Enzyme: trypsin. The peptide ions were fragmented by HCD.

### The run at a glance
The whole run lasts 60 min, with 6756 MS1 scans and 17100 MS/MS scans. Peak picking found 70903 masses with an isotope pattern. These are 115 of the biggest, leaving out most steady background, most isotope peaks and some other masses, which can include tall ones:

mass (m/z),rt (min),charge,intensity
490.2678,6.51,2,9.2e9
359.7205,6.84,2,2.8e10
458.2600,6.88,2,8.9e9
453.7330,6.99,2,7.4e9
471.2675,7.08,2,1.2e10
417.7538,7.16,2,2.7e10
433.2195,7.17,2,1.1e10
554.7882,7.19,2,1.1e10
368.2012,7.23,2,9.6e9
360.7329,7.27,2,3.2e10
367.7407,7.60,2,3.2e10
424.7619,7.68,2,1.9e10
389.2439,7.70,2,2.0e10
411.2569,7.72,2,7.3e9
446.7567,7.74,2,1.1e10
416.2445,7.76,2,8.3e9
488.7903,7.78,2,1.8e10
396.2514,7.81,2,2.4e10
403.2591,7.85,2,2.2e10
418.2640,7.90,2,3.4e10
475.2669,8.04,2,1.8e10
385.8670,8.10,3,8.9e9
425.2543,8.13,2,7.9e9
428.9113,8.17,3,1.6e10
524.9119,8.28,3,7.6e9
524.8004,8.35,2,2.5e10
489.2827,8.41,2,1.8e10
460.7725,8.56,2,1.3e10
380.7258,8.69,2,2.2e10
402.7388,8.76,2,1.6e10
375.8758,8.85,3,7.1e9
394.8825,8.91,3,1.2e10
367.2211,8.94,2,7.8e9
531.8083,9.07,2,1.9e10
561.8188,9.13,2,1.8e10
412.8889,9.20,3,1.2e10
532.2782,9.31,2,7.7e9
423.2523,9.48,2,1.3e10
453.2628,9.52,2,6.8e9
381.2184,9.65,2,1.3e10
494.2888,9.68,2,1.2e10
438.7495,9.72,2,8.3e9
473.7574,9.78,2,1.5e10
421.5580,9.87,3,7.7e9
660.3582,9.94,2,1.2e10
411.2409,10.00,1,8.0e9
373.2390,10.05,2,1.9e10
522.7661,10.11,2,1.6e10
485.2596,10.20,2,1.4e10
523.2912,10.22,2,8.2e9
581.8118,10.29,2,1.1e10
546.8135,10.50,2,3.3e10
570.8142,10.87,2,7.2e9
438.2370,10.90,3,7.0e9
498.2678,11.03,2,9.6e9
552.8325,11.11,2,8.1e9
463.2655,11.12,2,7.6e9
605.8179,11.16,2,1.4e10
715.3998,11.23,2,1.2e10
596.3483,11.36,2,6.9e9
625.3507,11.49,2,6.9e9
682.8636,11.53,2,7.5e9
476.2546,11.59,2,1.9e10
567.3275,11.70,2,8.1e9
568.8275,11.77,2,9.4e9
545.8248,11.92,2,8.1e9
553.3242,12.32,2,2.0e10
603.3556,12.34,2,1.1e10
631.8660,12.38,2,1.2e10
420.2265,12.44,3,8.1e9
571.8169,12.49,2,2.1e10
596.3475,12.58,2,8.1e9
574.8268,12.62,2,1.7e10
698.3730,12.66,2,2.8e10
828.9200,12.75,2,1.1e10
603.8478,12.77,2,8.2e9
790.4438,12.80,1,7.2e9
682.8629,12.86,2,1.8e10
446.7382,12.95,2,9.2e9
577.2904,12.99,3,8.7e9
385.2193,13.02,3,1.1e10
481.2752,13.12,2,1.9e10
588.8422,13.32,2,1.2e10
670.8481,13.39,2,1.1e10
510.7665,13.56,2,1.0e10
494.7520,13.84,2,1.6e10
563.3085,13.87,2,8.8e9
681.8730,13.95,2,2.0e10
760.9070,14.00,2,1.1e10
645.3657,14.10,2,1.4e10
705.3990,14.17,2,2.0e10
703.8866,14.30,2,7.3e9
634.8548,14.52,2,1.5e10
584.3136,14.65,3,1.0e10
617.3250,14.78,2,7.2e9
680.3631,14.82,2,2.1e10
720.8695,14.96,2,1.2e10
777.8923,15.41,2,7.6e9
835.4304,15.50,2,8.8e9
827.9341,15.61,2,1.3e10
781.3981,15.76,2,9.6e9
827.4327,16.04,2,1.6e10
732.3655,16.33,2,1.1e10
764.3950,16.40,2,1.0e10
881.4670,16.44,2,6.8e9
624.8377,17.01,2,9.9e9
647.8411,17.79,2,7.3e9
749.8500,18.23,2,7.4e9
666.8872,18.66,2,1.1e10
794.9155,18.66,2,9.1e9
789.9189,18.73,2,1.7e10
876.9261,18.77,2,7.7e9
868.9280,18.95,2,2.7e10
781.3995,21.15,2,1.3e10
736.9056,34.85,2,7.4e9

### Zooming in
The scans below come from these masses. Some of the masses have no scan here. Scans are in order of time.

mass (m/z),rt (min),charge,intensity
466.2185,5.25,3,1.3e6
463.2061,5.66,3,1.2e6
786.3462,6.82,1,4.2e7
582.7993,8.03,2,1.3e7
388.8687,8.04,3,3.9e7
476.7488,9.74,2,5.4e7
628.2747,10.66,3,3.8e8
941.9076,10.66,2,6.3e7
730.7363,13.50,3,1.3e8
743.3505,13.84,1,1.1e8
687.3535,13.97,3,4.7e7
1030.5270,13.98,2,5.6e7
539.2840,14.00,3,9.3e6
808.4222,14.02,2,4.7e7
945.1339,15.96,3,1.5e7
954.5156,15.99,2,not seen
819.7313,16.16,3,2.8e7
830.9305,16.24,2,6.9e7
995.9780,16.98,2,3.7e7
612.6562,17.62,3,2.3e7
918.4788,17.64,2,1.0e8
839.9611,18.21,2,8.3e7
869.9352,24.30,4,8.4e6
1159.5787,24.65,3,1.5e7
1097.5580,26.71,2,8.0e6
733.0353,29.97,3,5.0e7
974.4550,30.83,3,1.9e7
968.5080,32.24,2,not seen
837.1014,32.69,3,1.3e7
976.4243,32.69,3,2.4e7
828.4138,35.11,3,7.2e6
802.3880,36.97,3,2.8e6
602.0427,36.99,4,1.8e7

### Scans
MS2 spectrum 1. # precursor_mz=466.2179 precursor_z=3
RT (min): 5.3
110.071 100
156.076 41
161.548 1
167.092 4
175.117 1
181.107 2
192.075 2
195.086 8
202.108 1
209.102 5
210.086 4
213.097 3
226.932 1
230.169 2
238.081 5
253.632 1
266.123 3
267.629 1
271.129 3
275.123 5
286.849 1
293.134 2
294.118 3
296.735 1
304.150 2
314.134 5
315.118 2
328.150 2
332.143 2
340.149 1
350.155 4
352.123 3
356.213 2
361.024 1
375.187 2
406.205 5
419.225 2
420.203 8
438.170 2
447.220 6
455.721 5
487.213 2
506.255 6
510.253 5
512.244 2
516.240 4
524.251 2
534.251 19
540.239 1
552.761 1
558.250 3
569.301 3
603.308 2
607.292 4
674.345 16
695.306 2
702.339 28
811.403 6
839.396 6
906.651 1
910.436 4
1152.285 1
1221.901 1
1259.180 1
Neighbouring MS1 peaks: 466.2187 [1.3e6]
Possible sequences:
1. (+229.16)-GC(+57.02)SPAHAHGHH	0.99
Fragment ions:
* 110.07 = imm. H
* 156.08 = y(1)
* 167.09 = internal HG-CO
* 181.11 = internal AH-CO
* 195.09 = internal HG
* 209.10 = internal AH
* 230.17 = intact tag
* 266.12 = internal AHG
* 275.12 = y(2)-H2O
* 293.13 = y(2)
* 332.14 = y(3)-H2O
* 350.16 = y(3)
* 419.23 = a(2)
* 420.20 = b(6)++
* 447.22 = b(2)
* 455.72 = b(7)++
* 487.21 = y(4)
* 506.26 = a(3)
* 516.24 = b(3)-H2O
* 524.25 = b(8)++
* 534.25 = b(3)
* 552.76 = b(9)++
* 558.25 = y(5)
* 674.35 = a(5)
* 695.31 = y(6)
* 702.34 = b(5)
* 811.40 = a(6)
* 839.40 = b(6)
* 910.44 = b(7)

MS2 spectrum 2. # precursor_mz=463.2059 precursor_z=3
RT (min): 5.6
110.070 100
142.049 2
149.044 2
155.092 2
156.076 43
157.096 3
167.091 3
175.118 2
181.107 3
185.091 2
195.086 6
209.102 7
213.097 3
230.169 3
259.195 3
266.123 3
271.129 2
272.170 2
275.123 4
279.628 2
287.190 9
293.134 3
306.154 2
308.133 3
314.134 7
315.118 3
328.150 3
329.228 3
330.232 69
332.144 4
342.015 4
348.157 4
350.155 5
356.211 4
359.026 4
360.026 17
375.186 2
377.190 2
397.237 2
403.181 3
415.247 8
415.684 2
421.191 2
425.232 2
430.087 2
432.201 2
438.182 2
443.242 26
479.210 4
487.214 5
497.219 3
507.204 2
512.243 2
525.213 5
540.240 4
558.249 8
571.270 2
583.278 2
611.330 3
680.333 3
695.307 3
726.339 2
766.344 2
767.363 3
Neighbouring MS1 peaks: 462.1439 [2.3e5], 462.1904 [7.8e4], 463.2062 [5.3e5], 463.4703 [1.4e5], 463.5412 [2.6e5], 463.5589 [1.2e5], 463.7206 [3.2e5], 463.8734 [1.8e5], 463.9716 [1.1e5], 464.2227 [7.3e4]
Relative to scan 1, this peptide measures about 9.04 Da lighter. Shared peaks include that scan's y(1), y(2), y(3), y(4), y(5) and y(6). Shifted by that mass, divided by the ion's charge: that scan's b(2) to 438.18, b(3) to 525.21, b(6)++ to 415.68.
Possible sequences:
1. (+229.16)-GC(+47.98)SPAHAHGHH	0.90
Fragment ions:
* 110.07 = imm. H
* 156.08 = y(1)
* 157.10 = internal SP-CO
* 167.09 = internal HG-CO
* 181.11 = internal AH-CO
* 185.09 = internal SP
* 195.09 = internal HG
* 209.10 = internal AH
* 230.17 = intact tag
* 259.20 = a(1)
* 266.12 = internal AHG
* 275.12 = y(2)-H2O
* 279.63 = y(5)++
* 287.19 = b(1)
* 293.13 = y(2)
* 306.15 = internal PAH
* 332.14 = y(3)-H2O
* 348.16 = y(6)++
* 350.16 = y(3)
* 377.19 = internal PAHA
* 403.18 = internal HAHG
* 415.68 = b(6)++
* 432.20 = y(8)++
* 438.18 = b(2)
* 487.21 = y(4)
* 497.22 = a(3)
* 507.20 = b(3)-H2O
* 525.21 = b(3)
* 558.25 = y(5)
* 571.27 = internal PAHAHG
* 695.31 = y(6)
* 766.34 = y(7)

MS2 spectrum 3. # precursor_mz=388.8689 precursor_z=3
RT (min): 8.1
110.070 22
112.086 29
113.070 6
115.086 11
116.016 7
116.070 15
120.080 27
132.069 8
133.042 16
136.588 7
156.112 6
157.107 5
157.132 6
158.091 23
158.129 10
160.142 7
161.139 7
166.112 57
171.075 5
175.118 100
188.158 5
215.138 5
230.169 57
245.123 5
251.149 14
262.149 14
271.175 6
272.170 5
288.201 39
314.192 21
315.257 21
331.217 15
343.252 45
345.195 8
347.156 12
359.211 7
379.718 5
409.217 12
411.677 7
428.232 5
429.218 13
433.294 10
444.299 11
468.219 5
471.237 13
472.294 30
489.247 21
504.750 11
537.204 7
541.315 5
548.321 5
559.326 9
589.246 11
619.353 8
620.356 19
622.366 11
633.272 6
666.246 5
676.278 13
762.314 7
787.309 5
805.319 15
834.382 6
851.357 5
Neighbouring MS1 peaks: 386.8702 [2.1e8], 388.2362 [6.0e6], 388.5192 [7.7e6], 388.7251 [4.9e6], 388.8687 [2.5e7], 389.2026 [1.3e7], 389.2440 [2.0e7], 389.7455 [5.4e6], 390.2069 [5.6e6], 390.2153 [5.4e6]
Possible sequences:
1. (+229.16)-LESC(+57.02)DRR	0.95
Fragment ions:
* 112.09 = imm. R-NH3
* 133.04 = imm. C(cam)
* 157.11 = y(1)-H2O
* 158.09 = y(1)-NH3
* 166.11 = y(2)++
* 175.12 = y(1)
* 230.17 = intact tag
* 314.19 = y(2)-NH3
* 315.26 = a(1)
* 331.22 = y(2)
* 343.25 = b(1)
* 347.16 = y(5)++
* 411.68 = y(6)++
* 428.23 = y(3)-H2O
* 429.22 = y(3)-NH3
* 444.30 = a(2)
* 472.29 = b(2)
* 541.32 = b(3)-H2O
* 559.33 = b(3)
* 589.25 = y(4)-NH3
* 676.28 = y(5)-NH3
* 805.32 = y(6)-NH3
* 834.38 = b(5)

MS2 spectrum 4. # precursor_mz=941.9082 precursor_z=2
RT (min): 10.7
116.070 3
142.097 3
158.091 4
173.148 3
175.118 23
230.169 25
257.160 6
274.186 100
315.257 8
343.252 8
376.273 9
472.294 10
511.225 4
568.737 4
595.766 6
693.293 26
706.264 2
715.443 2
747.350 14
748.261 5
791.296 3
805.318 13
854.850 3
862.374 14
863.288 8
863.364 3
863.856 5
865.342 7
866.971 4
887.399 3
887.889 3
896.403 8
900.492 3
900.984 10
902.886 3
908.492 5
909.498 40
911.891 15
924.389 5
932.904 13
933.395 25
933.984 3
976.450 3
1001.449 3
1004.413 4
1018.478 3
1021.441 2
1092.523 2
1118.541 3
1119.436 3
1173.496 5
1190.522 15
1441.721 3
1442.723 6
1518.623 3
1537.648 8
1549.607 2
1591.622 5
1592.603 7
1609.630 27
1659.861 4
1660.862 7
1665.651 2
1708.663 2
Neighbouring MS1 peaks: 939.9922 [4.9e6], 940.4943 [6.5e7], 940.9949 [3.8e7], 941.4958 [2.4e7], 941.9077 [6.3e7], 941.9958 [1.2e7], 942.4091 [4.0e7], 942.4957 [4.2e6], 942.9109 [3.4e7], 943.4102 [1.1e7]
Possible sequences:
1. (+229.16)-IEC(+57.02)DDRGDGSC(+57.02)DVR	0.99
Fragment ions:
* 158.09 = y(1)-NH3
* 175.12 = y(1)
* 230.17 = intact tag
* 257.16 = y(2)-NH3
* 274.19 = y(2)
* 315.26 = a(1)
* 343.25 = b(1)
* 472.29 = b(2)
* 511.23 = y(9)++
* 568.74 = y(10)++
* 595.77 = b(8)++
* 693.29 = y(6)
* 706.26 = y(12)++
* 747.35 = b(4)
* 791.30 = y(7)-NH3
* 805.32 = b(12)++
* 854.85 = b(13)++
* 862.37 = b(5)
* 865.34 = y(8)
* 932.90 = precursor-H2O++
* 933.40 = precursor-NH3++
* 1001.45 = b(6)-NH3
* 1004.41 = y(9)-NH3
* 1018.48 = b(6)
* 1021.44 = y(9)
* 1119.44 = y(10)-NH3
* 1173.50 = b(8)-NH3
* 1190.52 = b(8)
* 1591.62 = b(12)-H2O
* 1592.60 = b(12)-NH3
* 1609.63 = b(12)

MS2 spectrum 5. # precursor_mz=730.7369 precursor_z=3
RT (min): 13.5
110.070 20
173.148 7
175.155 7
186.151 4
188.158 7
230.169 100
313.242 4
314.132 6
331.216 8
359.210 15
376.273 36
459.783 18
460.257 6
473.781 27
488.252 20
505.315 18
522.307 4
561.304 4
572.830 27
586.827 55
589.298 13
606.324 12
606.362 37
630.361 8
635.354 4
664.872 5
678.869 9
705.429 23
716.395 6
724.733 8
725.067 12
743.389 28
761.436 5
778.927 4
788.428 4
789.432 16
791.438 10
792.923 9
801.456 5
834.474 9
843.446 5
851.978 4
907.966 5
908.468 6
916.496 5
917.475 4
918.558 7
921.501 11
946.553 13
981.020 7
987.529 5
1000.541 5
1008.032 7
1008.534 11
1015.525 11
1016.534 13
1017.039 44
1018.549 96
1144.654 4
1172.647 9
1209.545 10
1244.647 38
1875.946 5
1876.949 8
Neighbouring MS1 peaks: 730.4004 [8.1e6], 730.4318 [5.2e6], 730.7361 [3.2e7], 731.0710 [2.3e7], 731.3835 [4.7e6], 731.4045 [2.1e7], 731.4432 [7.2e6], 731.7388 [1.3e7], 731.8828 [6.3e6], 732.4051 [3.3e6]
Possible sequences:
1. (+229.16)-EETK(+229.16)PEPSEVTEK(+229.16)	0.99
Fragment ions:
* 230.17 = intact tag
* 314.13 = internal EPS
* 331.22 = a(1)
* 359.21 = b(1)
* 376.27 = y(1)
* 460.26 = a(2)
* 473.78 = b(4)++
* 488.25 = b(2)
* 505.32 = y(2)
* 522.31 = b(5)++
* 561.30 = a(3)
* 586.83 = b(6)++
* 589.30 = b(3)
* 606.36 = y(3)
* 635.35 = b(7)++
* 678.87 = b(8)++
* 705.43 = y(4)
* 724.73 = precursor-H2O+++
* 725.07 = precursor-NH3+++
* 743.39 = b(9)++
* 792.92 = b(10)++
* 801.46 = y(10)++
* 834.47 = y(5)
* 843.45 = b(11)++
* 851.98 = y(11)++
* 907.97 = b(12)++
* 908.47 = b(12)++ 13C
* 916.50 = y(12)++
* 918.56 = a(4)
* 921.50 = y(6)
* 946.55 = b(4)
* 1000.54 = y(7)-H2O
* 1018.55 = y(7)
* 1144.65 = a(6)
* 1172.65 = b(6)
* 1244.65 = y(9)

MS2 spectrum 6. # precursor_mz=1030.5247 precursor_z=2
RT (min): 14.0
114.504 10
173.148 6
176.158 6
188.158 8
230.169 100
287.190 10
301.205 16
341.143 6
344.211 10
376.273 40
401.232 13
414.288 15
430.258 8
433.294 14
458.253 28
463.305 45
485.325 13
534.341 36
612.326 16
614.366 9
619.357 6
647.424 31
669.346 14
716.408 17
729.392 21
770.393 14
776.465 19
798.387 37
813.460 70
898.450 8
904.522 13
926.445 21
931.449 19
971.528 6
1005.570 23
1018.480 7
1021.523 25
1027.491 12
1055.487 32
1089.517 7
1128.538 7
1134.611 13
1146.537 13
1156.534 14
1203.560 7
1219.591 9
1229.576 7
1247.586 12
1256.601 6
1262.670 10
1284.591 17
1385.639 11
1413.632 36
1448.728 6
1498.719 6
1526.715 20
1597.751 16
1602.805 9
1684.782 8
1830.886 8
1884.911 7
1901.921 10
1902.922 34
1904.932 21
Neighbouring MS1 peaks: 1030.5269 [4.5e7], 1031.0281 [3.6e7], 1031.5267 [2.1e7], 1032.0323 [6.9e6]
Possible sequences:
1. (+229.16)-GGGGPGGEQETQELASK(+229.16)	0.99
Fragment ions:
* 230.17 = intact tag
* 287.19 = b(1)
* 341.14 = internal PGGE
* 344.21 = b(2)
* 376.27 = y(1)
* 401.23 = b(3)
* 430.26 = a(4)
* 458.25 = b(4)
* 463.31 = y(2)
* 534.34 = y(3)
* 612.33 = b(6)
* 647.42 = y(4)
* 669.35 = b(7)
* 770.39 = a(8)
* 776.47 = y(5)
* 798.39 = b(8)
* 898.45 = a(9)
* 904.52 = y(6)
* 926.45 = b(9)
* 1005.57 = y(7)
* 1021.52 = precursor-H2O++
* 1027.49 = a(10)
* 1055.49 = b(10)
* 1128.54 = a(11)
* 1134.61 = y(8)
* 1156.53 = b(11)
* 1256.60 = a(12)
* 1262.67 = y(9)
* 1284.59 = b(12)
* 1385.64 = a(13)
* 1413.63 = b(13)
* 1448.73 = y(11)
* 1498.72 = a(14)
* 1526.72 = b(14)
* 1597.75 = b(15)
* 1602.81 = y(13)
* 1684.78 = b(16)

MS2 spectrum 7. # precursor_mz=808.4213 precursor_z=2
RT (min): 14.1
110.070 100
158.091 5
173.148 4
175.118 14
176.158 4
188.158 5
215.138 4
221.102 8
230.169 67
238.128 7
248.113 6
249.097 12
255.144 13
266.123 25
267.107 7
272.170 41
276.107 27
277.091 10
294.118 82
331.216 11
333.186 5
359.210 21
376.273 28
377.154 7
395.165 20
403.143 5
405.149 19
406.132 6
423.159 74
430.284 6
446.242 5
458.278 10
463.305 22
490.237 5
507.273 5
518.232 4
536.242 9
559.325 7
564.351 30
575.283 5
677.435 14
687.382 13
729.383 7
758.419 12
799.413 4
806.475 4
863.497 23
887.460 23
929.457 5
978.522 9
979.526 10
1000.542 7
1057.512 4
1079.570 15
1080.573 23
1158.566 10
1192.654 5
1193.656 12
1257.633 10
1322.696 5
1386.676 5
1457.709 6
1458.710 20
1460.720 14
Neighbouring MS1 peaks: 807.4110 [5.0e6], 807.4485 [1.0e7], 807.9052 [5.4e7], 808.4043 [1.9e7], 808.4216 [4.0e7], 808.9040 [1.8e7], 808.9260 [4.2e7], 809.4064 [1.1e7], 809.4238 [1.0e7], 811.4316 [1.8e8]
Possible sequences:
1. (+229.16)-EVTQAELTNEPR	0.99
Fragment ions:
* 158.09 = y(1)-NH3
* 175.12 = y(1)
* 230.17 = intact tag
* 255.14 = y(2)-NH3
* 272.17 = y(2)
* 331.22 = a(1)
* 359.21 = b(1)
* 430.28 = a(2)
* 458.28 = b(2)
* 559.33 = b(3)
* 687.38 = b(4)
* 729.38 = y(6)
* 758.42 = b(5)
* 799.41 = precursor-H2O++
* 887.46 = b(6)
* 929.46 = y(8)
* 1000.54 = b(7)
* 1057.51 = y(9)
* 1158.57 = y(10)
* 1257.63 = y(11)

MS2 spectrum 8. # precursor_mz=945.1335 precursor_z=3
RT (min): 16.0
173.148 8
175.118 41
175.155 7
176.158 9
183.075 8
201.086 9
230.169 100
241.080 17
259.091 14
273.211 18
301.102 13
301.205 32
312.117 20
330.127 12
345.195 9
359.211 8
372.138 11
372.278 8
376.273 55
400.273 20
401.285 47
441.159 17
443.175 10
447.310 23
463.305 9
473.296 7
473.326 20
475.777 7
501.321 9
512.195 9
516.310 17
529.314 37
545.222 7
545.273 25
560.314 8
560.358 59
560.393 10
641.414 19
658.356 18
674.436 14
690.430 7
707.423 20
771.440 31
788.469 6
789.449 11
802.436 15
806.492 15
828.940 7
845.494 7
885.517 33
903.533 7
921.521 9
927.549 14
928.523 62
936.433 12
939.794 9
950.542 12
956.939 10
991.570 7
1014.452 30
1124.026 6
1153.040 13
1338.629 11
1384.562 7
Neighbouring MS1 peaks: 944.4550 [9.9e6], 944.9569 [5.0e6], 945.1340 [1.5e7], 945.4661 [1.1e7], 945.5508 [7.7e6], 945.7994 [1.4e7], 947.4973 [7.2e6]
Possible sequences:
1. (+229.16)-AVEPSQENGAREENGDDVFPSK(+229.16)	0.90
Fragment ions:
* 230.17 = intact tag
* 273.21 = a(1)
* 301.21 = b(1)
* 330.13 = internal DDV
* 372.28 = a(2)
* 376.27 = y(1)
* 400.27 = b(2)
* 463.31 = y(2)
* 501.32 = a(3)
* 529.31 = b(3)
* 560.36 = y(3)
* 707.42 = y(4)
* 806.49 = y(5)
* 921.52 = y(6)
* 956.94 = b(16)++
* 1014.45 = b(17)++
* 1153.04 = y(19)++

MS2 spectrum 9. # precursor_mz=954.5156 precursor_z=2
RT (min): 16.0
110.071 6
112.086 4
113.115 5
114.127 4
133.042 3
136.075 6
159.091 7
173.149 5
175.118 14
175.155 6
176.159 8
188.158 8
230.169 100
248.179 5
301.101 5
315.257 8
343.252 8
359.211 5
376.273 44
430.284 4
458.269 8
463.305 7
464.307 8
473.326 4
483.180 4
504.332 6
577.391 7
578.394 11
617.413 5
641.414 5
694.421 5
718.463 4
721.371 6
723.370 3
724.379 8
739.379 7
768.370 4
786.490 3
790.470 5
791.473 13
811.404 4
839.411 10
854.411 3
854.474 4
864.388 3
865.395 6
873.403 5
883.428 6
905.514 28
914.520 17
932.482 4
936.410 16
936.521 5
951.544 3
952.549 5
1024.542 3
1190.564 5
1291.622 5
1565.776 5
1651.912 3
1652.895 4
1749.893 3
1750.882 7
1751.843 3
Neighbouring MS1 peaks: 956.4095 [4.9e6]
Possible sequences:
1. (+229.16)-ISTGGGETEETLQK(+229.16)	0.99
Fragment ions:
* 230.17 = intact tag
* 315.26 = a(1)
* 343.25 = b(1)
* 376.27 = y(1)
* 430.28 = b(2)
* 504.33 = y(2)
* 617.41 = y(3)
* 718.46 = y(4)
* 932.48 = b(8)
* 1190.56 = b(10)
* 1291.62 = b(11)
* 1565.78 = y(13)

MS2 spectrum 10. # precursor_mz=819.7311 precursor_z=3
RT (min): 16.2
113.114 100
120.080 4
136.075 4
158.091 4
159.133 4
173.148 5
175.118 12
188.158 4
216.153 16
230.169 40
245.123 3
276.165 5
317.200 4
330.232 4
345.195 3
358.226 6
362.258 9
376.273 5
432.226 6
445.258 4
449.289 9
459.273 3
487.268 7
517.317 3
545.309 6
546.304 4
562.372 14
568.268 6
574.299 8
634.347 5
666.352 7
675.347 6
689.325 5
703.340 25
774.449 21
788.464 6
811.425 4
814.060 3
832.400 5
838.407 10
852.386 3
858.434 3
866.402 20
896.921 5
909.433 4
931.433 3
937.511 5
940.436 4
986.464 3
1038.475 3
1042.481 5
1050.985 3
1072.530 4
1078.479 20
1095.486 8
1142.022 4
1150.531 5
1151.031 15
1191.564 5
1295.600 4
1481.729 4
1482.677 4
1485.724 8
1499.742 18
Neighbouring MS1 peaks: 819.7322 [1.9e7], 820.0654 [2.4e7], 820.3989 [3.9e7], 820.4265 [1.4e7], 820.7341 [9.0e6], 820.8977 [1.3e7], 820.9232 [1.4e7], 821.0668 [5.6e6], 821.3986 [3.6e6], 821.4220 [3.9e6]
Possible sequences:
1. (+229.16)-QEMGK(+229.16)EEEENESFGLSR	0.90
Fragment ions:
* 120.08 = imm. F
* 158.09 = y(1)-NH3
* 175.12 = y(1)
* 230.17 = intact tag
* 245.12 = y(2)-NH3
* 330.23 = a(1)
* 358.23 = b(1)
* 459.27 = a(2)
* 487.27 = b(2)
* 666.35 = y(6)
* 814.06 = precursor-NH3+++
* 909.43 = y(8)
* 1038.48 = y(9)

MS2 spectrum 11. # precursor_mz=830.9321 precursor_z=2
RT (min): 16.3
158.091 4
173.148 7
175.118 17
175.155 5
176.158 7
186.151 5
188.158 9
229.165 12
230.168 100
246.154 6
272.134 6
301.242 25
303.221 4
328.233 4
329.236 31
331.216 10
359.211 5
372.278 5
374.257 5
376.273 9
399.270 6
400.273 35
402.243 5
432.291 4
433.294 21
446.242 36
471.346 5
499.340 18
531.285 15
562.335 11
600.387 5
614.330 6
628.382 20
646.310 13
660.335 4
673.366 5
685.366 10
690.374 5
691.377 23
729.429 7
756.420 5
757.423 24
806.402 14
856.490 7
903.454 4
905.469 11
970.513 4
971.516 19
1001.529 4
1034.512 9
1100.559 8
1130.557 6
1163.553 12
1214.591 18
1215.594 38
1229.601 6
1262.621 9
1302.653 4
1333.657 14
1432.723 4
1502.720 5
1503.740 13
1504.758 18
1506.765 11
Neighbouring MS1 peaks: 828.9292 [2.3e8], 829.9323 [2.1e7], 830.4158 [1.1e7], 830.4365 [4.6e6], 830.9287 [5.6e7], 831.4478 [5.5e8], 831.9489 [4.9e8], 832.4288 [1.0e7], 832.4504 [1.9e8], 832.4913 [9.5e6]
Possible sequences:
1. (+229.16)-EATEAATVAAAAEAR	0.90
Fragment ions:
* 158.09 = y(1)-NH3
* 175.12 = y(1)
* 230.17 = intact tag
* 246.15 = y(2)
* 331.22 = a(1)
* 359.21 = b(1)
* 660.34 = b(4)
* 903.45 = b(7)
* 1001.53 = y(11)
* 1214.59 = y(13)-NH3
* 1302.65 = y(14)
Probable second peptide in the scan: (+229.16)-VAVEEVDEEGK(+229.16), charge 2, m/z 831.45; its peaks: y(1) 376.27, b(2) 400.27, y(2) 433.29, b(3) 499.34, y(3) 562.34, b(4) 628.38, y(4) 691.38, b(5) 757.42, y(5) 806.40, b(6) 856.49, y(6) 905.47, b(7) 971.52, y(7) 1034.51, b(8) 1100.56, y(8) 1163.55, b(9) 1229.60, y(9) 1262.62, y(10) 1333.66

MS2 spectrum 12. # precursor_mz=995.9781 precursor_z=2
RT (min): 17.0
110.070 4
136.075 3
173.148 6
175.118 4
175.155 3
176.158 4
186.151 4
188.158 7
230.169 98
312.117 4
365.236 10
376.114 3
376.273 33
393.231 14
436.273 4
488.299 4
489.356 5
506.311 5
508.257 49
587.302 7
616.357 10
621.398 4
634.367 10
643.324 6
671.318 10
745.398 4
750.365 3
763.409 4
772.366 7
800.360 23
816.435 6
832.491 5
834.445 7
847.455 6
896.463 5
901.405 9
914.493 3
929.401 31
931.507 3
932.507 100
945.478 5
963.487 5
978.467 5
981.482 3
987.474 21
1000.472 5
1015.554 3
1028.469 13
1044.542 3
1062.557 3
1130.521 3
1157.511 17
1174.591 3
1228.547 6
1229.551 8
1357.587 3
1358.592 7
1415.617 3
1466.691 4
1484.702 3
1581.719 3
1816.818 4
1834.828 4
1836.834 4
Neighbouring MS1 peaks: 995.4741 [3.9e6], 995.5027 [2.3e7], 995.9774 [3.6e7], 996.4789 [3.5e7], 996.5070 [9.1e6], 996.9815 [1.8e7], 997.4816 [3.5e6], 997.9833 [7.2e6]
Possible sequences: no reliable match

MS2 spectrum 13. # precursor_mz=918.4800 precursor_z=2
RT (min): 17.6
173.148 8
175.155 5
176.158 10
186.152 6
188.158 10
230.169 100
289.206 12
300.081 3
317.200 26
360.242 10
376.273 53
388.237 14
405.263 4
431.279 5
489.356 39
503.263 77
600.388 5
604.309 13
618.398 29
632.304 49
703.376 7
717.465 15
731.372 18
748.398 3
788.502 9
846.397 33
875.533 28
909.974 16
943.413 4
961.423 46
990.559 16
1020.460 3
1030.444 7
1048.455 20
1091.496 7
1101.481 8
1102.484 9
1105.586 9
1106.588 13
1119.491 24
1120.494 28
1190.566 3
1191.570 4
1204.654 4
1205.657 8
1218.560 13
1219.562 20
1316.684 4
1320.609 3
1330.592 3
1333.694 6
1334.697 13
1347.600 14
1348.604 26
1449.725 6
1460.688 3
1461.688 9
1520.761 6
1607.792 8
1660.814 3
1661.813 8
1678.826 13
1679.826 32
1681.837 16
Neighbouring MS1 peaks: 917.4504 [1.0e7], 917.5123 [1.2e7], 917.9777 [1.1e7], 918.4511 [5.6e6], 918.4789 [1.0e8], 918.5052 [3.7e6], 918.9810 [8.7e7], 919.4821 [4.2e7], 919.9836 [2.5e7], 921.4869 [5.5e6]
Possible sequences:
1. (+229.16)-SADEVDDSAVELK(+229.16)	0.99
Fragment ions:
* 230.17 = intact tag
* 289.21 = a(1)
* 317.20 = b(1)
* 360.24 = a(2)
* 376.27 = y(1)
* 388.24 = b(2)
* 489.36 = y(2)
* 503.26 = b(3)
* 600.39 = y(3)-H2O
* 604.31 = a(4)
* 618.40 = y(3)
* 632.30 = b(4)
* 703.38 = a(5)
* 717.47 = y(4)
* 731.37 = b(5)
* 788.50 = y(5)
* 846.40 = b(6)
* 875.53 = y(6)
* 943.41 = b(7)-H2O
* 961.42 = b(7)
* 990.56 = y(7)
* 1020.46 = a(8)
* 1030.44 = b(8)-H2O
* 1048.46 = b(8)
* 1091.50 = a(9)
* 1101.48 = b(9)-H2O
* 1102.48 = b(9)-H2O 13C
* 1105.59 = y(8)
* 1119.49 = b(9)
* 1120.49 = b(9) 13C
* 1190.57 = a(10)
* 1191.57 = a(10) 13C
* 1204.65 = y(9)
* 1218.56 = b(10)
* 1333.69 = y(10)
* 1347.60 = b(11)
* 1460.69 = b(12)

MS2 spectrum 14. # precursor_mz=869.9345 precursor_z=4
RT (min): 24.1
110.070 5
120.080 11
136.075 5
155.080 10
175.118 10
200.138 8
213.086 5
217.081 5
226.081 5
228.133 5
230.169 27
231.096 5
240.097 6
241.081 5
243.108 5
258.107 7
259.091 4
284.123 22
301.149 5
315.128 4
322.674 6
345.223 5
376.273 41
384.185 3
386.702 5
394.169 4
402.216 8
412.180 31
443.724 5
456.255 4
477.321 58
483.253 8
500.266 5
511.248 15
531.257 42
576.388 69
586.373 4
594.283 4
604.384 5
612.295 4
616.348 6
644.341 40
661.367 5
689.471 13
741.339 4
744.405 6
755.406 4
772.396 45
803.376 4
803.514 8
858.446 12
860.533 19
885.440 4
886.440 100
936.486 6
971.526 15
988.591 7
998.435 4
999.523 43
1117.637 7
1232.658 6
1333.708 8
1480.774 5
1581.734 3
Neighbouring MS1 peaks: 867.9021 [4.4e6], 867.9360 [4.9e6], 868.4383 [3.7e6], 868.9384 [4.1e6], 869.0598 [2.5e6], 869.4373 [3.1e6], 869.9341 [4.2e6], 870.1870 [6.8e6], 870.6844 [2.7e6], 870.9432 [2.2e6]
Possible sequences:
1. (+229.16)-GDELQNIPGEQVTEEQFTDEQGNIVTK(+229.16)	0.99
Fragment ions:
* 120.08 = imm. F
* 155.08 = internal PG
* 200.14 = internal NI-CO
* 213.09 = internal TE-H2O
* 217.08 = internal TD
* 228.13 = internal NI
* 230.17 = intact tag
* 231.10 = internal TE
* 240.10 = internal EQ-H2O
* 241.08 = internal EE-H2O
* 243.11 = internal QN
* 258.11 = internal EQ
* 259.09 = internal EE
* 284.12 = internal PGE
* 315.13 = internal GEQ
* 376.27 = y(1)
* 402.22 = b(2)
* 412.18 = internal PGEQ
* 477.32 = y(2)
* 511.25 = internal PGEQV
* 531.26 = b(3)
* 576.39 = y(3)
* 612.30 = internal PGEQVT
* 616.35 = a(4)
* 644.34 = b(4)
* 689.47 = y(4)
* 744.41 = a(5)
* 772.40 = b(5)
* 803.51 = y(5)
* 858.45 = a(6)
* 860.53 = y(6)
* 886.44 = b(6)
* 971.53 = a(7)
* 988.59 = y(7)
* 999.52 = b(7)
* 1117.64 = y(8)
* 1232.66 = y(9)
* 1333.71 = y(10)
* 1480.77 = y(11)

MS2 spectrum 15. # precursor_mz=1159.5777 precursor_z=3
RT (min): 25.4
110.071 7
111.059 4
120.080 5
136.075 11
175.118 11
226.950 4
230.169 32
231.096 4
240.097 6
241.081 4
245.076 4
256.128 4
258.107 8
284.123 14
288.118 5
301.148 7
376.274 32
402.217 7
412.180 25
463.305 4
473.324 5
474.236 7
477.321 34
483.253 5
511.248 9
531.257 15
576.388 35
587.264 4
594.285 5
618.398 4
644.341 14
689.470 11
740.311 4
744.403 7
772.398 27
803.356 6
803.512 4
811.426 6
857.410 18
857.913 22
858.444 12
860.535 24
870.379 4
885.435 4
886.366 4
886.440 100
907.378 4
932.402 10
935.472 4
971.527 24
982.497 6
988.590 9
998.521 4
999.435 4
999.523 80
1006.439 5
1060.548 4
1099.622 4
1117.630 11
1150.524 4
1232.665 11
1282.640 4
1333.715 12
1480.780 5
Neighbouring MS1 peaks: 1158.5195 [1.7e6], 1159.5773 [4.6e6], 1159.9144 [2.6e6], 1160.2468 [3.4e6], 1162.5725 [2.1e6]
The same neutral mass as scan 14, in a different charge state. The peaks in common include that scan's y(4), y(5), y(6), y(7), y(8), y(9), y(10) and y(11).
Possible sequences:
1. (+229.16)-GDELQNIPGEQVTEEQFTDEQGNIVTK(+229.16)	0.99
Fragment ions:
* 120.08 = imm. F
* 230.17 = intact tag
* 231.10 = internal TE
* 240.10 = internal EQ-H2O
* 245.08 = internal DE
* 258.11 = internal EQ
* 284.12 = internal PGE
* 376.27 = y(1)
* 402.22 = b(2)
* 412.18 = internal PGEQ
* 477.32 = y(2)
* 511.25 = internal PGEQV
* 531.26 = b(3)
* 576.39 = y(3)
* 644.34 = b(4)
* 689.47 = y(4)
* 744.40 = a(5)
* 772.40 = b(5)
* 803.51 = y(5)
* 858.44 = a(6)
* 860.54 = y(6)
* 886.44 = b(6)
* 971.53 = a(7)
* 982.50 = b(7)-NH3
* 988.59 = y(7)
* 999.52 = b(7)
* 1099.62 = y(8)-H2O
* 1117.63 = y(8)
* 1232.67 = y(9)
* 1282.64 = b(10)
* 1333.72 = y(10)
* 1480.78 = y(11)

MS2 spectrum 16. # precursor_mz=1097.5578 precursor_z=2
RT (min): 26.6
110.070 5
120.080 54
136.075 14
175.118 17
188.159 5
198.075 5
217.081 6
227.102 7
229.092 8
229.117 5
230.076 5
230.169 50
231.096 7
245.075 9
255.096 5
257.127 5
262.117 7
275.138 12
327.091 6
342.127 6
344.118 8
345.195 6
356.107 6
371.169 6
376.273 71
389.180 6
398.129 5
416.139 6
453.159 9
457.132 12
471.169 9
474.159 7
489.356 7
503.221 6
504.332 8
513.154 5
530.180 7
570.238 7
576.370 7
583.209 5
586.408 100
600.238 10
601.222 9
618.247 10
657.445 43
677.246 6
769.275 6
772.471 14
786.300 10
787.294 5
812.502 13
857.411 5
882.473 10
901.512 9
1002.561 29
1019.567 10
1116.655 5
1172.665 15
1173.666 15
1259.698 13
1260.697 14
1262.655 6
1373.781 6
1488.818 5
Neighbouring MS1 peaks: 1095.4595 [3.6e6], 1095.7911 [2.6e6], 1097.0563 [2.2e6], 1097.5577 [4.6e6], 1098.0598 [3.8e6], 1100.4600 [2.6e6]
Possible sequences:
1. (+229.16)-DSIGGTGDQDSLLTTLSER	0.45
Fragment ions:
* 175.12 = y(1)
* 230.17 = intact tag
* 345.20 = b(1)
* 1002.56 = y(9)-NH3
* 1019.57 = y(9)
* 1262.66 = y(11)

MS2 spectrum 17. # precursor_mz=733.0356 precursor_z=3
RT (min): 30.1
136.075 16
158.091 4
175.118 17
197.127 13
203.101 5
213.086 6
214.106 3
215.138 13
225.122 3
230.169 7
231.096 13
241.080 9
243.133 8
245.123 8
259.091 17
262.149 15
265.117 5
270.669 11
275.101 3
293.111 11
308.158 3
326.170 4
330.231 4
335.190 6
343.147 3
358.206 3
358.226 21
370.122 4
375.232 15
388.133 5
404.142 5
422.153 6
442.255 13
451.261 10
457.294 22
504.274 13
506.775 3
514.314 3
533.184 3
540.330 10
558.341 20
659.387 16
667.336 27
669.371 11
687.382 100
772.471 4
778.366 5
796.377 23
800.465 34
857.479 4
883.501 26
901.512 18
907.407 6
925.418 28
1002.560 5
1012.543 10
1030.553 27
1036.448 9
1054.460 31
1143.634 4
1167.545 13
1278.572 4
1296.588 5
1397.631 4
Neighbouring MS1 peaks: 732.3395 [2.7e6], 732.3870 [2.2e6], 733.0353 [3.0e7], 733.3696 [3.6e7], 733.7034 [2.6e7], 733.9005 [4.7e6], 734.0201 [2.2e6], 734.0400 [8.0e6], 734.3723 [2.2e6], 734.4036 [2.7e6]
Possible sequences:
1. (+229.16)-QVTEITEIEEEYEISR	0.99
Fragment ions:
* 136.08 = imm. Y
* 158.09 = y(1)-NH3
* 175.12 = y(1)
* 197.13 = internal IT-H2O
* 203.10 = internal TE-CO
* 213.09 = internal TE-H2O
* 215.14 = internal IT
* 225.12 = internal EI-H2O
* 230.17 = intact tag
* 231.10 = internal TE
* 241.08 = internal EE-H2O
* 243.13 = internal EI
* 245.12 = y(2)-NH3
* 259.09 = internal EE
* 262.15 = y(2)
* 265.12 = internal EY-CO
* 275.10 = internal EY-H2O
* 293.11 = internal EY
* 330.23 = a(1)
* 358.21 = y(3)-NH3
* 358.23 = b(1)
* 370.12 = internal EEE-H2O
* 375.23 = y(3)
* 388.13 = internal EEE
* 404.14 = internal EEY-H2O
* 422.15 = internal EEY
* 457.29 = b(2)
* 504.27 = y(4)
* 540.33 = b(3)-H2O
* 558.34 = b(3)
* 659.39 = a(4)
* 667.34 = y(5)
* 669.37 = b(4)-H2O
* 687.38 = b(4)
* 772.47 = a(5)
* 778.37 = y(6)-H2O
* 796.38 = y(6)
* 800.47 = b(5)
* 883.50 = b(6)-H2O
* 901.51 = b(6)
* 907.41 = y(7)-H2O
* 925.42 = y(7)
* 1002.56 = a(7)
* 1012.54 = b(7)-H2O
* 1030.55 = b(7)
* 1036.45 = y(8)-H2O
* 1054.46 = y(8)
* 1143.63 = b(8)
* 1167.55 = y(9)
* 1278.57 = y(10)-H2O
* 1296.59 = y(10)
* 1397.63 = y(11)

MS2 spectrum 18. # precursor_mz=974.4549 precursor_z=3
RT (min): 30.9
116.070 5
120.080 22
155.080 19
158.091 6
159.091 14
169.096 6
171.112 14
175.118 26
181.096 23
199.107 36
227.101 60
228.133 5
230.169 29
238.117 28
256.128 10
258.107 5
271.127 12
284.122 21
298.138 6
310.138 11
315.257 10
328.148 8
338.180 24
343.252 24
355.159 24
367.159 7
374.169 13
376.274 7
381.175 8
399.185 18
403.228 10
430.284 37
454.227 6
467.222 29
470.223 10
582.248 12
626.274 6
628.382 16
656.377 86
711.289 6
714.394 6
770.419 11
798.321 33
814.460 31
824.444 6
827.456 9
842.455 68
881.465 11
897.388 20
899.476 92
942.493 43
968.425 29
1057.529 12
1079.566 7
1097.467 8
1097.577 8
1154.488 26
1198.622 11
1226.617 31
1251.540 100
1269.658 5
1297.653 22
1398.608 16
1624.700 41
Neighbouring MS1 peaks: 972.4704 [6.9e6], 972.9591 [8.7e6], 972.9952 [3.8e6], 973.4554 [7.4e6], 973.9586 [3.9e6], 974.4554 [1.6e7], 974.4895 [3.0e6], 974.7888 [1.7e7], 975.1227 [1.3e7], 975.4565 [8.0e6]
Possible sequences:
1. (+229.16)-LSPEWGPTEAPEFPGEAVSEDEYR	0.99
Fragment ions:
* 120.08 = imm. F
* 155.08 = internal GP
* 158.09 = y(1)-NH3
* 159.09 = imm. W
* 169.10 = internal AP
* 171.11 = internal AV
* 175.12 = y(1)
* 181.10 = internal PT-H2O
* 199.11 = internal PT
* 227.10 = internal PE
* 230.17 = intact tag
* 238.12 = internal GPT-H2O
* 256.13 = internal GPT
* 258.11 = internal GEA
* 284.12 = internal PGE
* 298.14 = internal EAP
* 310.14 = internal PTE-H2O
* 315.26 = a(1)
* 328.15 = internal PTE
* 338.18 = y(2)
* 343.25 = b(1)
* 355.16 = internal PGEA
* 374.17 = internal PEF
* 399.19 = internal PTEA
* 430.28 = b(2)
* 454.23 = internal PGEAV
* 467.22 = y(3)
* 582.25 = y(4)
* 626.27 = y(11)++
* 628.38 = a(4)
* 656.38 = b(4)
* 711.29 = y(5)
* 798.32 = y(6)
* 814.46 = a(5)
* 824.44 = b(5)-H2O
* 842.46 = b(5)
* 881.47 = b(6)-H2O
* 897.39 = y(7)
* 899.48 = b(6)
* 968.43 = y(8)
* 1079.57 = b(8)-H2O
* 1097.47 = y(9)
* 1097.58 = b(8)
* 1154.49 = y(10)
* 1198.62 = a(9)
* 1226.62 = b(9)
* 1251.54 = y(11)
* 1269.66 = a(10)
* 1297.65 = b(10)
* 1398.61 = y(12)
* 1624.70 = y(14)

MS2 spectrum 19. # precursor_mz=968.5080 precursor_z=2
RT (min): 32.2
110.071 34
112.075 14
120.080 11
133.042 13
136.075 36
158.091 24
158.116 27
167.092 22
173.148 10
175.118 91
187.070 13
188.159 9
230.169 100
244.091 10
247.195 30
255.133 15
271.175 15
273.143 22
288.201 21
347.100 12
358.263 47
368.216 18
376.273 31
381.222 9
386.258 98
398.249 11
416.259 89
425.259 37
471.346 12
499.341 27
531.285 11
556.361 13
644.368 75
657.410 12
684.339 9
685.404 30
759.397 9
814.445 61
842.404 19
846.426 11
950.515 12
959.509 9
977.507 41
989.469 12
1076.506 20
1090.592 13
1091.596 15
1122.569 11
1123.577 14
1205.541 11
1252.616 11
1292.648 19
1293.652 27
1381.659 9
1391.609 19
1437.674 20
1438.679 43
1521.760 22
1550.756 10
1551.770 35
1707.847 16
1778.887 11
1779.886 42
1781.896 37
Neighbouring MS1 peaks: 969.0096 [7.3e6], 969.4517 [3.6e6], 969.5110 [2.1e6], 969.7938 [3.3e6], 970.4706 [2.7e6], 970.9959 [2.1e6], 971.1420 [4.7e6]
Possible sequences:
1. (+229.16)-RIGEEYISDLDQLR	0.90
Fragment ions:
* 136.08 = imm. Y
* 158.09 = y(1)-NH3
* 175.12 = y(1)
* 230.17 = intact tag
* 271.18 = y(2)-NH3
* 288.20 = y(2)
* 398.25 = y(3)-H2O
* 416.26 = y(3)
* 531.29 = y(4)
* 644.37 = y(5)
* 759.40 = y(6)
* 846.43 = y(7)
* 959.51 = y(8)
* 1090.59 = b(7)
* 1091.60 = b(7) 13C
* 1122.57 = y(9)
* 1123.58 = y(9) 13C
* 1292.65 = b(9)
* 1293.65 = b(9) 13C
* 1437.67 = y(12)
* 1550.76 = y(13)

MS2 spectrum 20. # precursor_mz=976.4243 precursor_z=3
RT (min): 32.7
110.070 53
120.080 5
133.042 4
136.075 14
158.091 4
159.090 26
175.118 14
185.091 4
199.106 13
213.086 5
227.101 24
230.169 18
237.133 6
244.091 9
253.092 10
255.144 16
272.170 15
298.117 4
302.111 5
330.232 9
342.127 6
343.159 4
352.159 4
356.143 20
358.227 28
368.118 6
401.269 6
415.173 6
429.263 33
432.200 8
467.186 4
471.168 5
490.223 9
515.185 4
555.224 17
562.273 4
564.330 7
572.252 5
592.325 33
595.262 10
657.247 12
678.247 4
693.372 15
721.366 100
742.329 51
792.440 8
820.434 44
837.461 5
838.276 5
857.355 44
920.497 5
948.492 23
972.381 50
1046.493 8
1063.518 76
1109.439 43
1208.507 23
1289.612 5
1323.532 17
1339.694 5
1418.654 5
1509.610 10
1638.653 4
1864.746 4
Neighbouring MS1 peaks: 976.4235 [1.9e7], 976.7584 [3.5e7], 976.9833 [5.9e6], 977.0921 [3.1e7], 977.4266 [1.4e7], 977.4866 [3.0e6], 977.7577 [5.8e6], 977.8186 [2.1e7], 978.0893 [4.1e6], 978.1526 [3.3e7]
Possible sequences:
1. (+229.16)-QAYEVQDPEEWDVHDDFYC(+57.02)PR	0.99
Fragment ions:
* 110.07 = imm. H
* 120.08 = imm. F
* 133.04 = imm. C(cam)
* 136.08 = imm. Y
* 158.09 = y(1)-NH3
* 159.09 = imm. W
* 175.12 = y(1)
* 185.09 = internal DP-CO
* 199.11 = internal PE-CO
* 213.09 = internal DP
* 227.10 = internal PE
* 230.17 = intact tag
* 237.13 = internal VH
* 244.09 = internal QD
* 253.09 = internal HD
* 255.14 = y(2)-NH3
* 272.17 = y(2)
* 302.11 = internal WD
* 330.23 = a(1)
* 342.13 = internal DPE
* 343.16 = internal VQD
* 352.16 = internal DVH
* 356.14 = internal PEE
* 358.23 = b(1)
* 368.12 = internal HDD
* 401.27 = a(2)
* 415.17 = y(3)-NH3
* 429.26 = b(2)
* 432.20 = y(3)
* 467.19 = internal DVHD
* 471.17 = internal FYC(+57.02)
* 515.19 = internal HDDF
* 555.22 = y(8)++
* 564.33 = a(3)
* 592.33 = b(3)
* 595.26 = y(4)
* 657.25 = internal PEEWD
* 693.37 = a(4)
* 721.37 = b(4)
* 742.33 = y(5)
* 792.44 = a(5)
* 820.43 = b(5)
* 857.36 = y(6)
* 920.50 = a(6)
* 948.49 = b(6)
* 972.38 = y(7)
* 1046.49 = b(7)-NH3
* 1063.52 = b(7)
* 1109.44 = y(8)
* 1208.51 = y(9)
* 1289.61 = b(9)
* 1323.53 = y(10)
* 1418.65 = b(10)
* 1509.61 = y(11)
* 1638.65 = y(12)
* 1864.75 = y(14)

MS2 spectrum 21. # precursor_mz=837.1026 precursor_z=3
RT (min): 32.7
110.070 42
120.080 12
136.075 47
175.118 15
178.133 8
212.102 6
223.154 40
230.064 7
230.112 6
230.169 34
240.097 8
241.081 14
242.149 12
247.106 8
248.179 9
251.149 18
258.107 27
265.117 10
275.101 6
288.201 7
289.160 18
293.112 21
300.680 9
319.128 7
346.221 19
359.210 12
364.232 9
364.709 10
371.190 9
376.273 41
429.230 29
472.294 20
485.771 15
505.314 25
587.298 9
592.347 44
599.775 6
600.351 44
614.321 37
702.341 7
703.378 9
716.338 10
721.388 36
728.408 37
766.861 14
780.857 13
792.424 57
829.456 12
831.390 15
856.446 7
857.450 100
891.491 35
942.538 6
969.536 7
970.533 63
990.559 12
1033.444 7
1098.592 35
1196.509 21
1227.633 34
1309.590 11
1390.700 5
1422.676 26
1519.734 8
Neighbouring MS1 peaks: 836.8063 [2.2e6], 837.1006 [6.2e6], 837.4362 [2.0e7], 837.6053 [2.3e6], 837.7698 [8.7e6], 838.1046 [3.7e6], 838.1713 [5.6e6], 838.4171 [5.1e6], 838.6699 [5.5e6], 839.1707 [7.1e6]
Possible sequences:
1. (+229.16)-ELQQELQEYEVVAESEK(+229.16)	0.99
Fragment ions:
* 136.08 = imm. Y
* 230.11 = internal QE-CO
* 230.17 = intact tag
* 240.10 = internal QE-H2O
* 242.15 = internal LQ
* 258.11 = internal QE
* 265.12 = internal EY-CO
* 275.10 = internal EY-H2O
* 293.11 = internal EY
* 359.21 = b(1)
* 371.19 = internal QEL
* 376.27 = y(1)
* 472.29 = b(2)
* 505.31 = y(2)
* 592.35 = y(3)
* 600.35 = b(3)
* 703.38 = y(4)-H2O
* 721.39 = y(4)
* 728.41 = b(4)
* 792.42 = y(5)
* 829.46 = a(5)
* 857.45 = b(5)
* 891.49 = y(6)
* 942.54 = a(6)
* 970.53 = b(6)
* 990.56 = y(7)
* 1098.59 = b(7)
* 1227.63 = b(8)
* 1390.70 = b(9)
* 1519.73 = b(10)

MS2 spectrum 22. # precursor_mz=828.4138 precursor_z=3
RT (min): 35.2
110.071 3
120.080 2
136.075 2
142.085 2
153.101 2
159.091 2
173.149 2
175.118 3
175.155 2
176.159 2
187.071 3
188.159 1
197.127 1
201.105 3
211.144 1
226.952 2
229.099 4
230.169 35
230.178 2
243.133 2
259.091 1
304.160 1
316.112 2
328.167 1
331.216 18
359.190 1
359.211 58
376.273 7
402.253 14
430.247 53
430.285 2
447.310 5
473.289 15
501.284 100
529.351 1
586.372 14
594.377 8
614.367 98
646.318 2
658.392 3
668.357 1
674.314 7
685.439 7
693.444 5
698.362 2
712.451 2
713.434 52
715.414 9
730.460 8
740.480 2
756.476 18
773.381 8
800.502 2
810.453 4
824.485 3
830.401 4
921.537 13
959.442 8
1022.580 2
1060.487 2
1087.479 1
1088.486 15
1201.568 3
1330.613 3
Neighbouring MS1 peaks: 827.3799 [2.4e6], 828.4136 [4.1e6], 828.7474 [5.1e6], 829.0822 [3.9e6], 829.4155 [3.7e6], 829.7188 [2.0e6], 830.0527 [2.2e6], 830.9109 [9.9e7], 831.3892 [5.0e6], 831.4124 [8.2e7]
Possible sequences:
1. (+229.16)-EEGEVGEEIEMTPMVFAK(+229.16)	0.99
Fragment ions:
* 120.08 = imm. F
* 230.17 = intact tag
* 316.11 = internal EGE
* 328.17 = internal PMV
* 331.22 = a(1)
* 359.21 = b(1)
* 376.27 = y(1)
* 430.29 = y(2)-NH3
* 447.31 = y(2)
* 594.38 = y(3)
* 646.32 = a(4)
* 674.31 = b(4)
* 693.44 = y(4)
* 773.38 = b(5)
* 824.49 = y(5)
* 830.40 = b(6)
* 921.54 = y(6)
* 959.44 = b(7)
* 1022.58 = y(7)
* 1060.49 = a(8)
* 1088.49 = b(8)
* 1201.57 = b(9)
* 1330.61 = b(10)

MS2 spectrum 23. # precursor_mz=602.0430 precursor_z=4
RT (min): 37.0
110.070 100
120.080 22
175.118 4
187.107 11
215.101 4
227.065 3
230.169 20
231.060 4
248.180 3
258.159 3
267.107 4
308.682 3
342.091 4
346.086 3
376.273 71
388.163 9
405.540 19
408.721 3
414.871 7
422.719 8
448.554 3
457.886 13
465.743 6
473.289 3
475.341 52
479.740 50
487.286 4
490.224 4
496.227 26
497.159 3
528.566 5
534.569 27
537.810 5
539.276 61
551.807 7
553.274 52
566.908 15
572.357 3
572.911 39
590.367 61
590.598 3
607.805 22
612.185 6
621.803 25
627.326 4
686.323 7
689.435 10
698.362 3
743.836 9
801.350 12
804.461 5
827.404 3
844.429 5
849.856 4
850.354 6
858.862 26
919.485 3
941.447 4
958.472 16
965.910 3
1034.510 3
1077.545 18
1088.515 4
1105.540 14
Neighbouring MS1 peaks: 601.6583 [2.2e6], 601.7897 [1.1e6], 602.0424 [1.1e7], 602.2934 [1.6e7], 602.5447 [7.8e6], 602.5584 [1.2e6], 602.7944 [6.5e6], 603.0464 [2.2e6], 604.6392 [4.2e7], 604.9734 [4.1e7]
Possible sequences:
1. (+229.16)-EREAENFHEDDDVDVK(+229.16)	0.98
Fragment ions:
* 110.07 = imm. H
* 120.08 = imm. F
* 187.11 = internal DV-CO
* 215.10 = internal DV
* 230.17 = intact tag
* 231.06 = internal DD
* 258.16 = b(2)++
* 267.11 = internal HE
* 346.09 = internal DDD
* 376.27 = y(1)
* 414.87 = b(8)+++
* 422.72 = b(5)++
* 457.89 = b(9)+++
* 475.34 = y(2)
* 479.74 = b(6)++
* 496.23 = b(10)+++
* 497.16 = internal HEDD
* 534.57 = b(11)+++
* 553.27 = b(7)++
* 572.36 = y(3)-H2O
* 572.91 = b(12)+++
* 590.37 = y(3)
* 621.80 = b(8)++
* 627.33 = b(3)-NH3
* 686.32 = b(9)++
* 689.44 = y(4)
* 698.36 = b(4)-NH3
* 743.84 = b(10)++
* 801.35 = b(11)++
* 804.46 = y(5)
* 827.40 = b(5)-NH3
* 844.43 = b(5)
* 849.86 = b(12)-H2O++
* 850.35 = b(12)-NH3++
* 858.86 = b(12)++
* 919.49 = y(6)
* 941.45 = b(6)-NH3
* 958.47 = b(6)
* 965.91 = b(14)++
* 1034.51 = y(7)
* 1077.55 = a(7)
* 1088.52 = b(7)-NH3
* 1105.54 = b(7)

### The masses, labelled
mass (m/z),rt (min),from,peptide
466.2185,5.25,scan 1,(+229.16)-GC(+57.02)SPAHAHGHH
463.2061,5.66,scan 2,(+229.16)-GC(+47.98)SPAHAHGHH
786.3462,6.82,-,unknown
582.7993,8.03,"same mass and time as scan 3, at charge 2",(+229.16)-LESC(+57.02)DRR
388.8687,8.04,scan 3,(+229.16)-LESC(+57.02)DRR
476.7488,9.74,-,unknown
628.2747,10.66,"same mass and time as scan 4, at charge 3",(+229.16)-IEC(+57.02)DDRGDGSC(+57.02)DVR
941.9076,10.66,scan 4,(+229.16)-IEC(+57.02)DDRGDGSC(+57.02)DVR
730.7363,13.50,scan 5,(+229.16)-EETK(+229.16)PEPSEVTEK(+229.16)
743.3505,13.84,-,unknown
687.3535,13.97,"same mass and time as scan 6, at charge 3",(+229.16)-GGGGPGGEQETQELASK(+229.16)
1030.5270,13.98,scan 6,(+229.16)-GGGGPGGEQETQELASK(+229.16)
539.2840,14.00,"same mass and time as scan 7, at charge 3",(+229.16)-EVTQAELTNEPR
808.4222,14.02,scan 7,(+229.16)-EVTQAELTNEPR
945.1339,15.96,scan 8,(+229.16)-AVEPSQENGAREENGDDVFPSK(+229.16)
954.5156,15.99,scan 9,(+229.16)-ISTGGGETEETLQK(+229.16)
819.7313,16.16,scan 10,(+229.16)-QEMGK(+229.16)EEEENESFGLSR
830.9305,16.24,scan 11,(+229.16)-EATEAATVAAAAEAR
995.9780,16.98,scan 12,unknown
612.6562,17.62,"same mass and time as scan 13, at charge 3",(+229.16)-SADEVDDSAVELK(+229.16)
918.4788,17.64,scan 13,(+229.16)-SADEVDDSAVELK(+229.16)
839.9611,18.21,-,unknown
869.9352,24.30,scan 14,(+229.16)-GDELQNIPGEQVTEEQFTDEQGNIVTK(+229.16)
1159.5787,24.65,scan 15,(+229.16)-GDELQNIPGEQVTEEQFTDEQGNIVTK(+229.16)
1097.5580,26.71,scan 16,(+229.16)-DSIGGTGDQDSLLTTLSER (only a guess)
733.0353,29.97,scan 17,(+229.16)-QVTEITEIEEEYEISR
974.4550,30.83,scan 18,(+229.16)-LSPEWGPTEAPEFPGEAVSEDEYR
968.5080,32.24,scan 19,(+229.16)-RIGEEYISDLDQLR
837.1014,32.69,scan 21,(+229.16)-ELQQELQEYEVVAESEK(+229.16)
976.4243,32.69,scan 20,(+229.16)-QAYEVQDPEEWDVHDDFYC(+57.02)PR
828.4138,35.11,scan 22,(+229.16)-EEGEVGEEIEMTPMVFAK(+229.16)
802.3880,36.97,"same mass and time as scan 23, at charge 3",(+229.16)-EREAENFHEDDDVDVK(+229.16)
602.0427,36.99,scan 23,(+229.16)-EREAENFHEDDDVDVK(+229.16)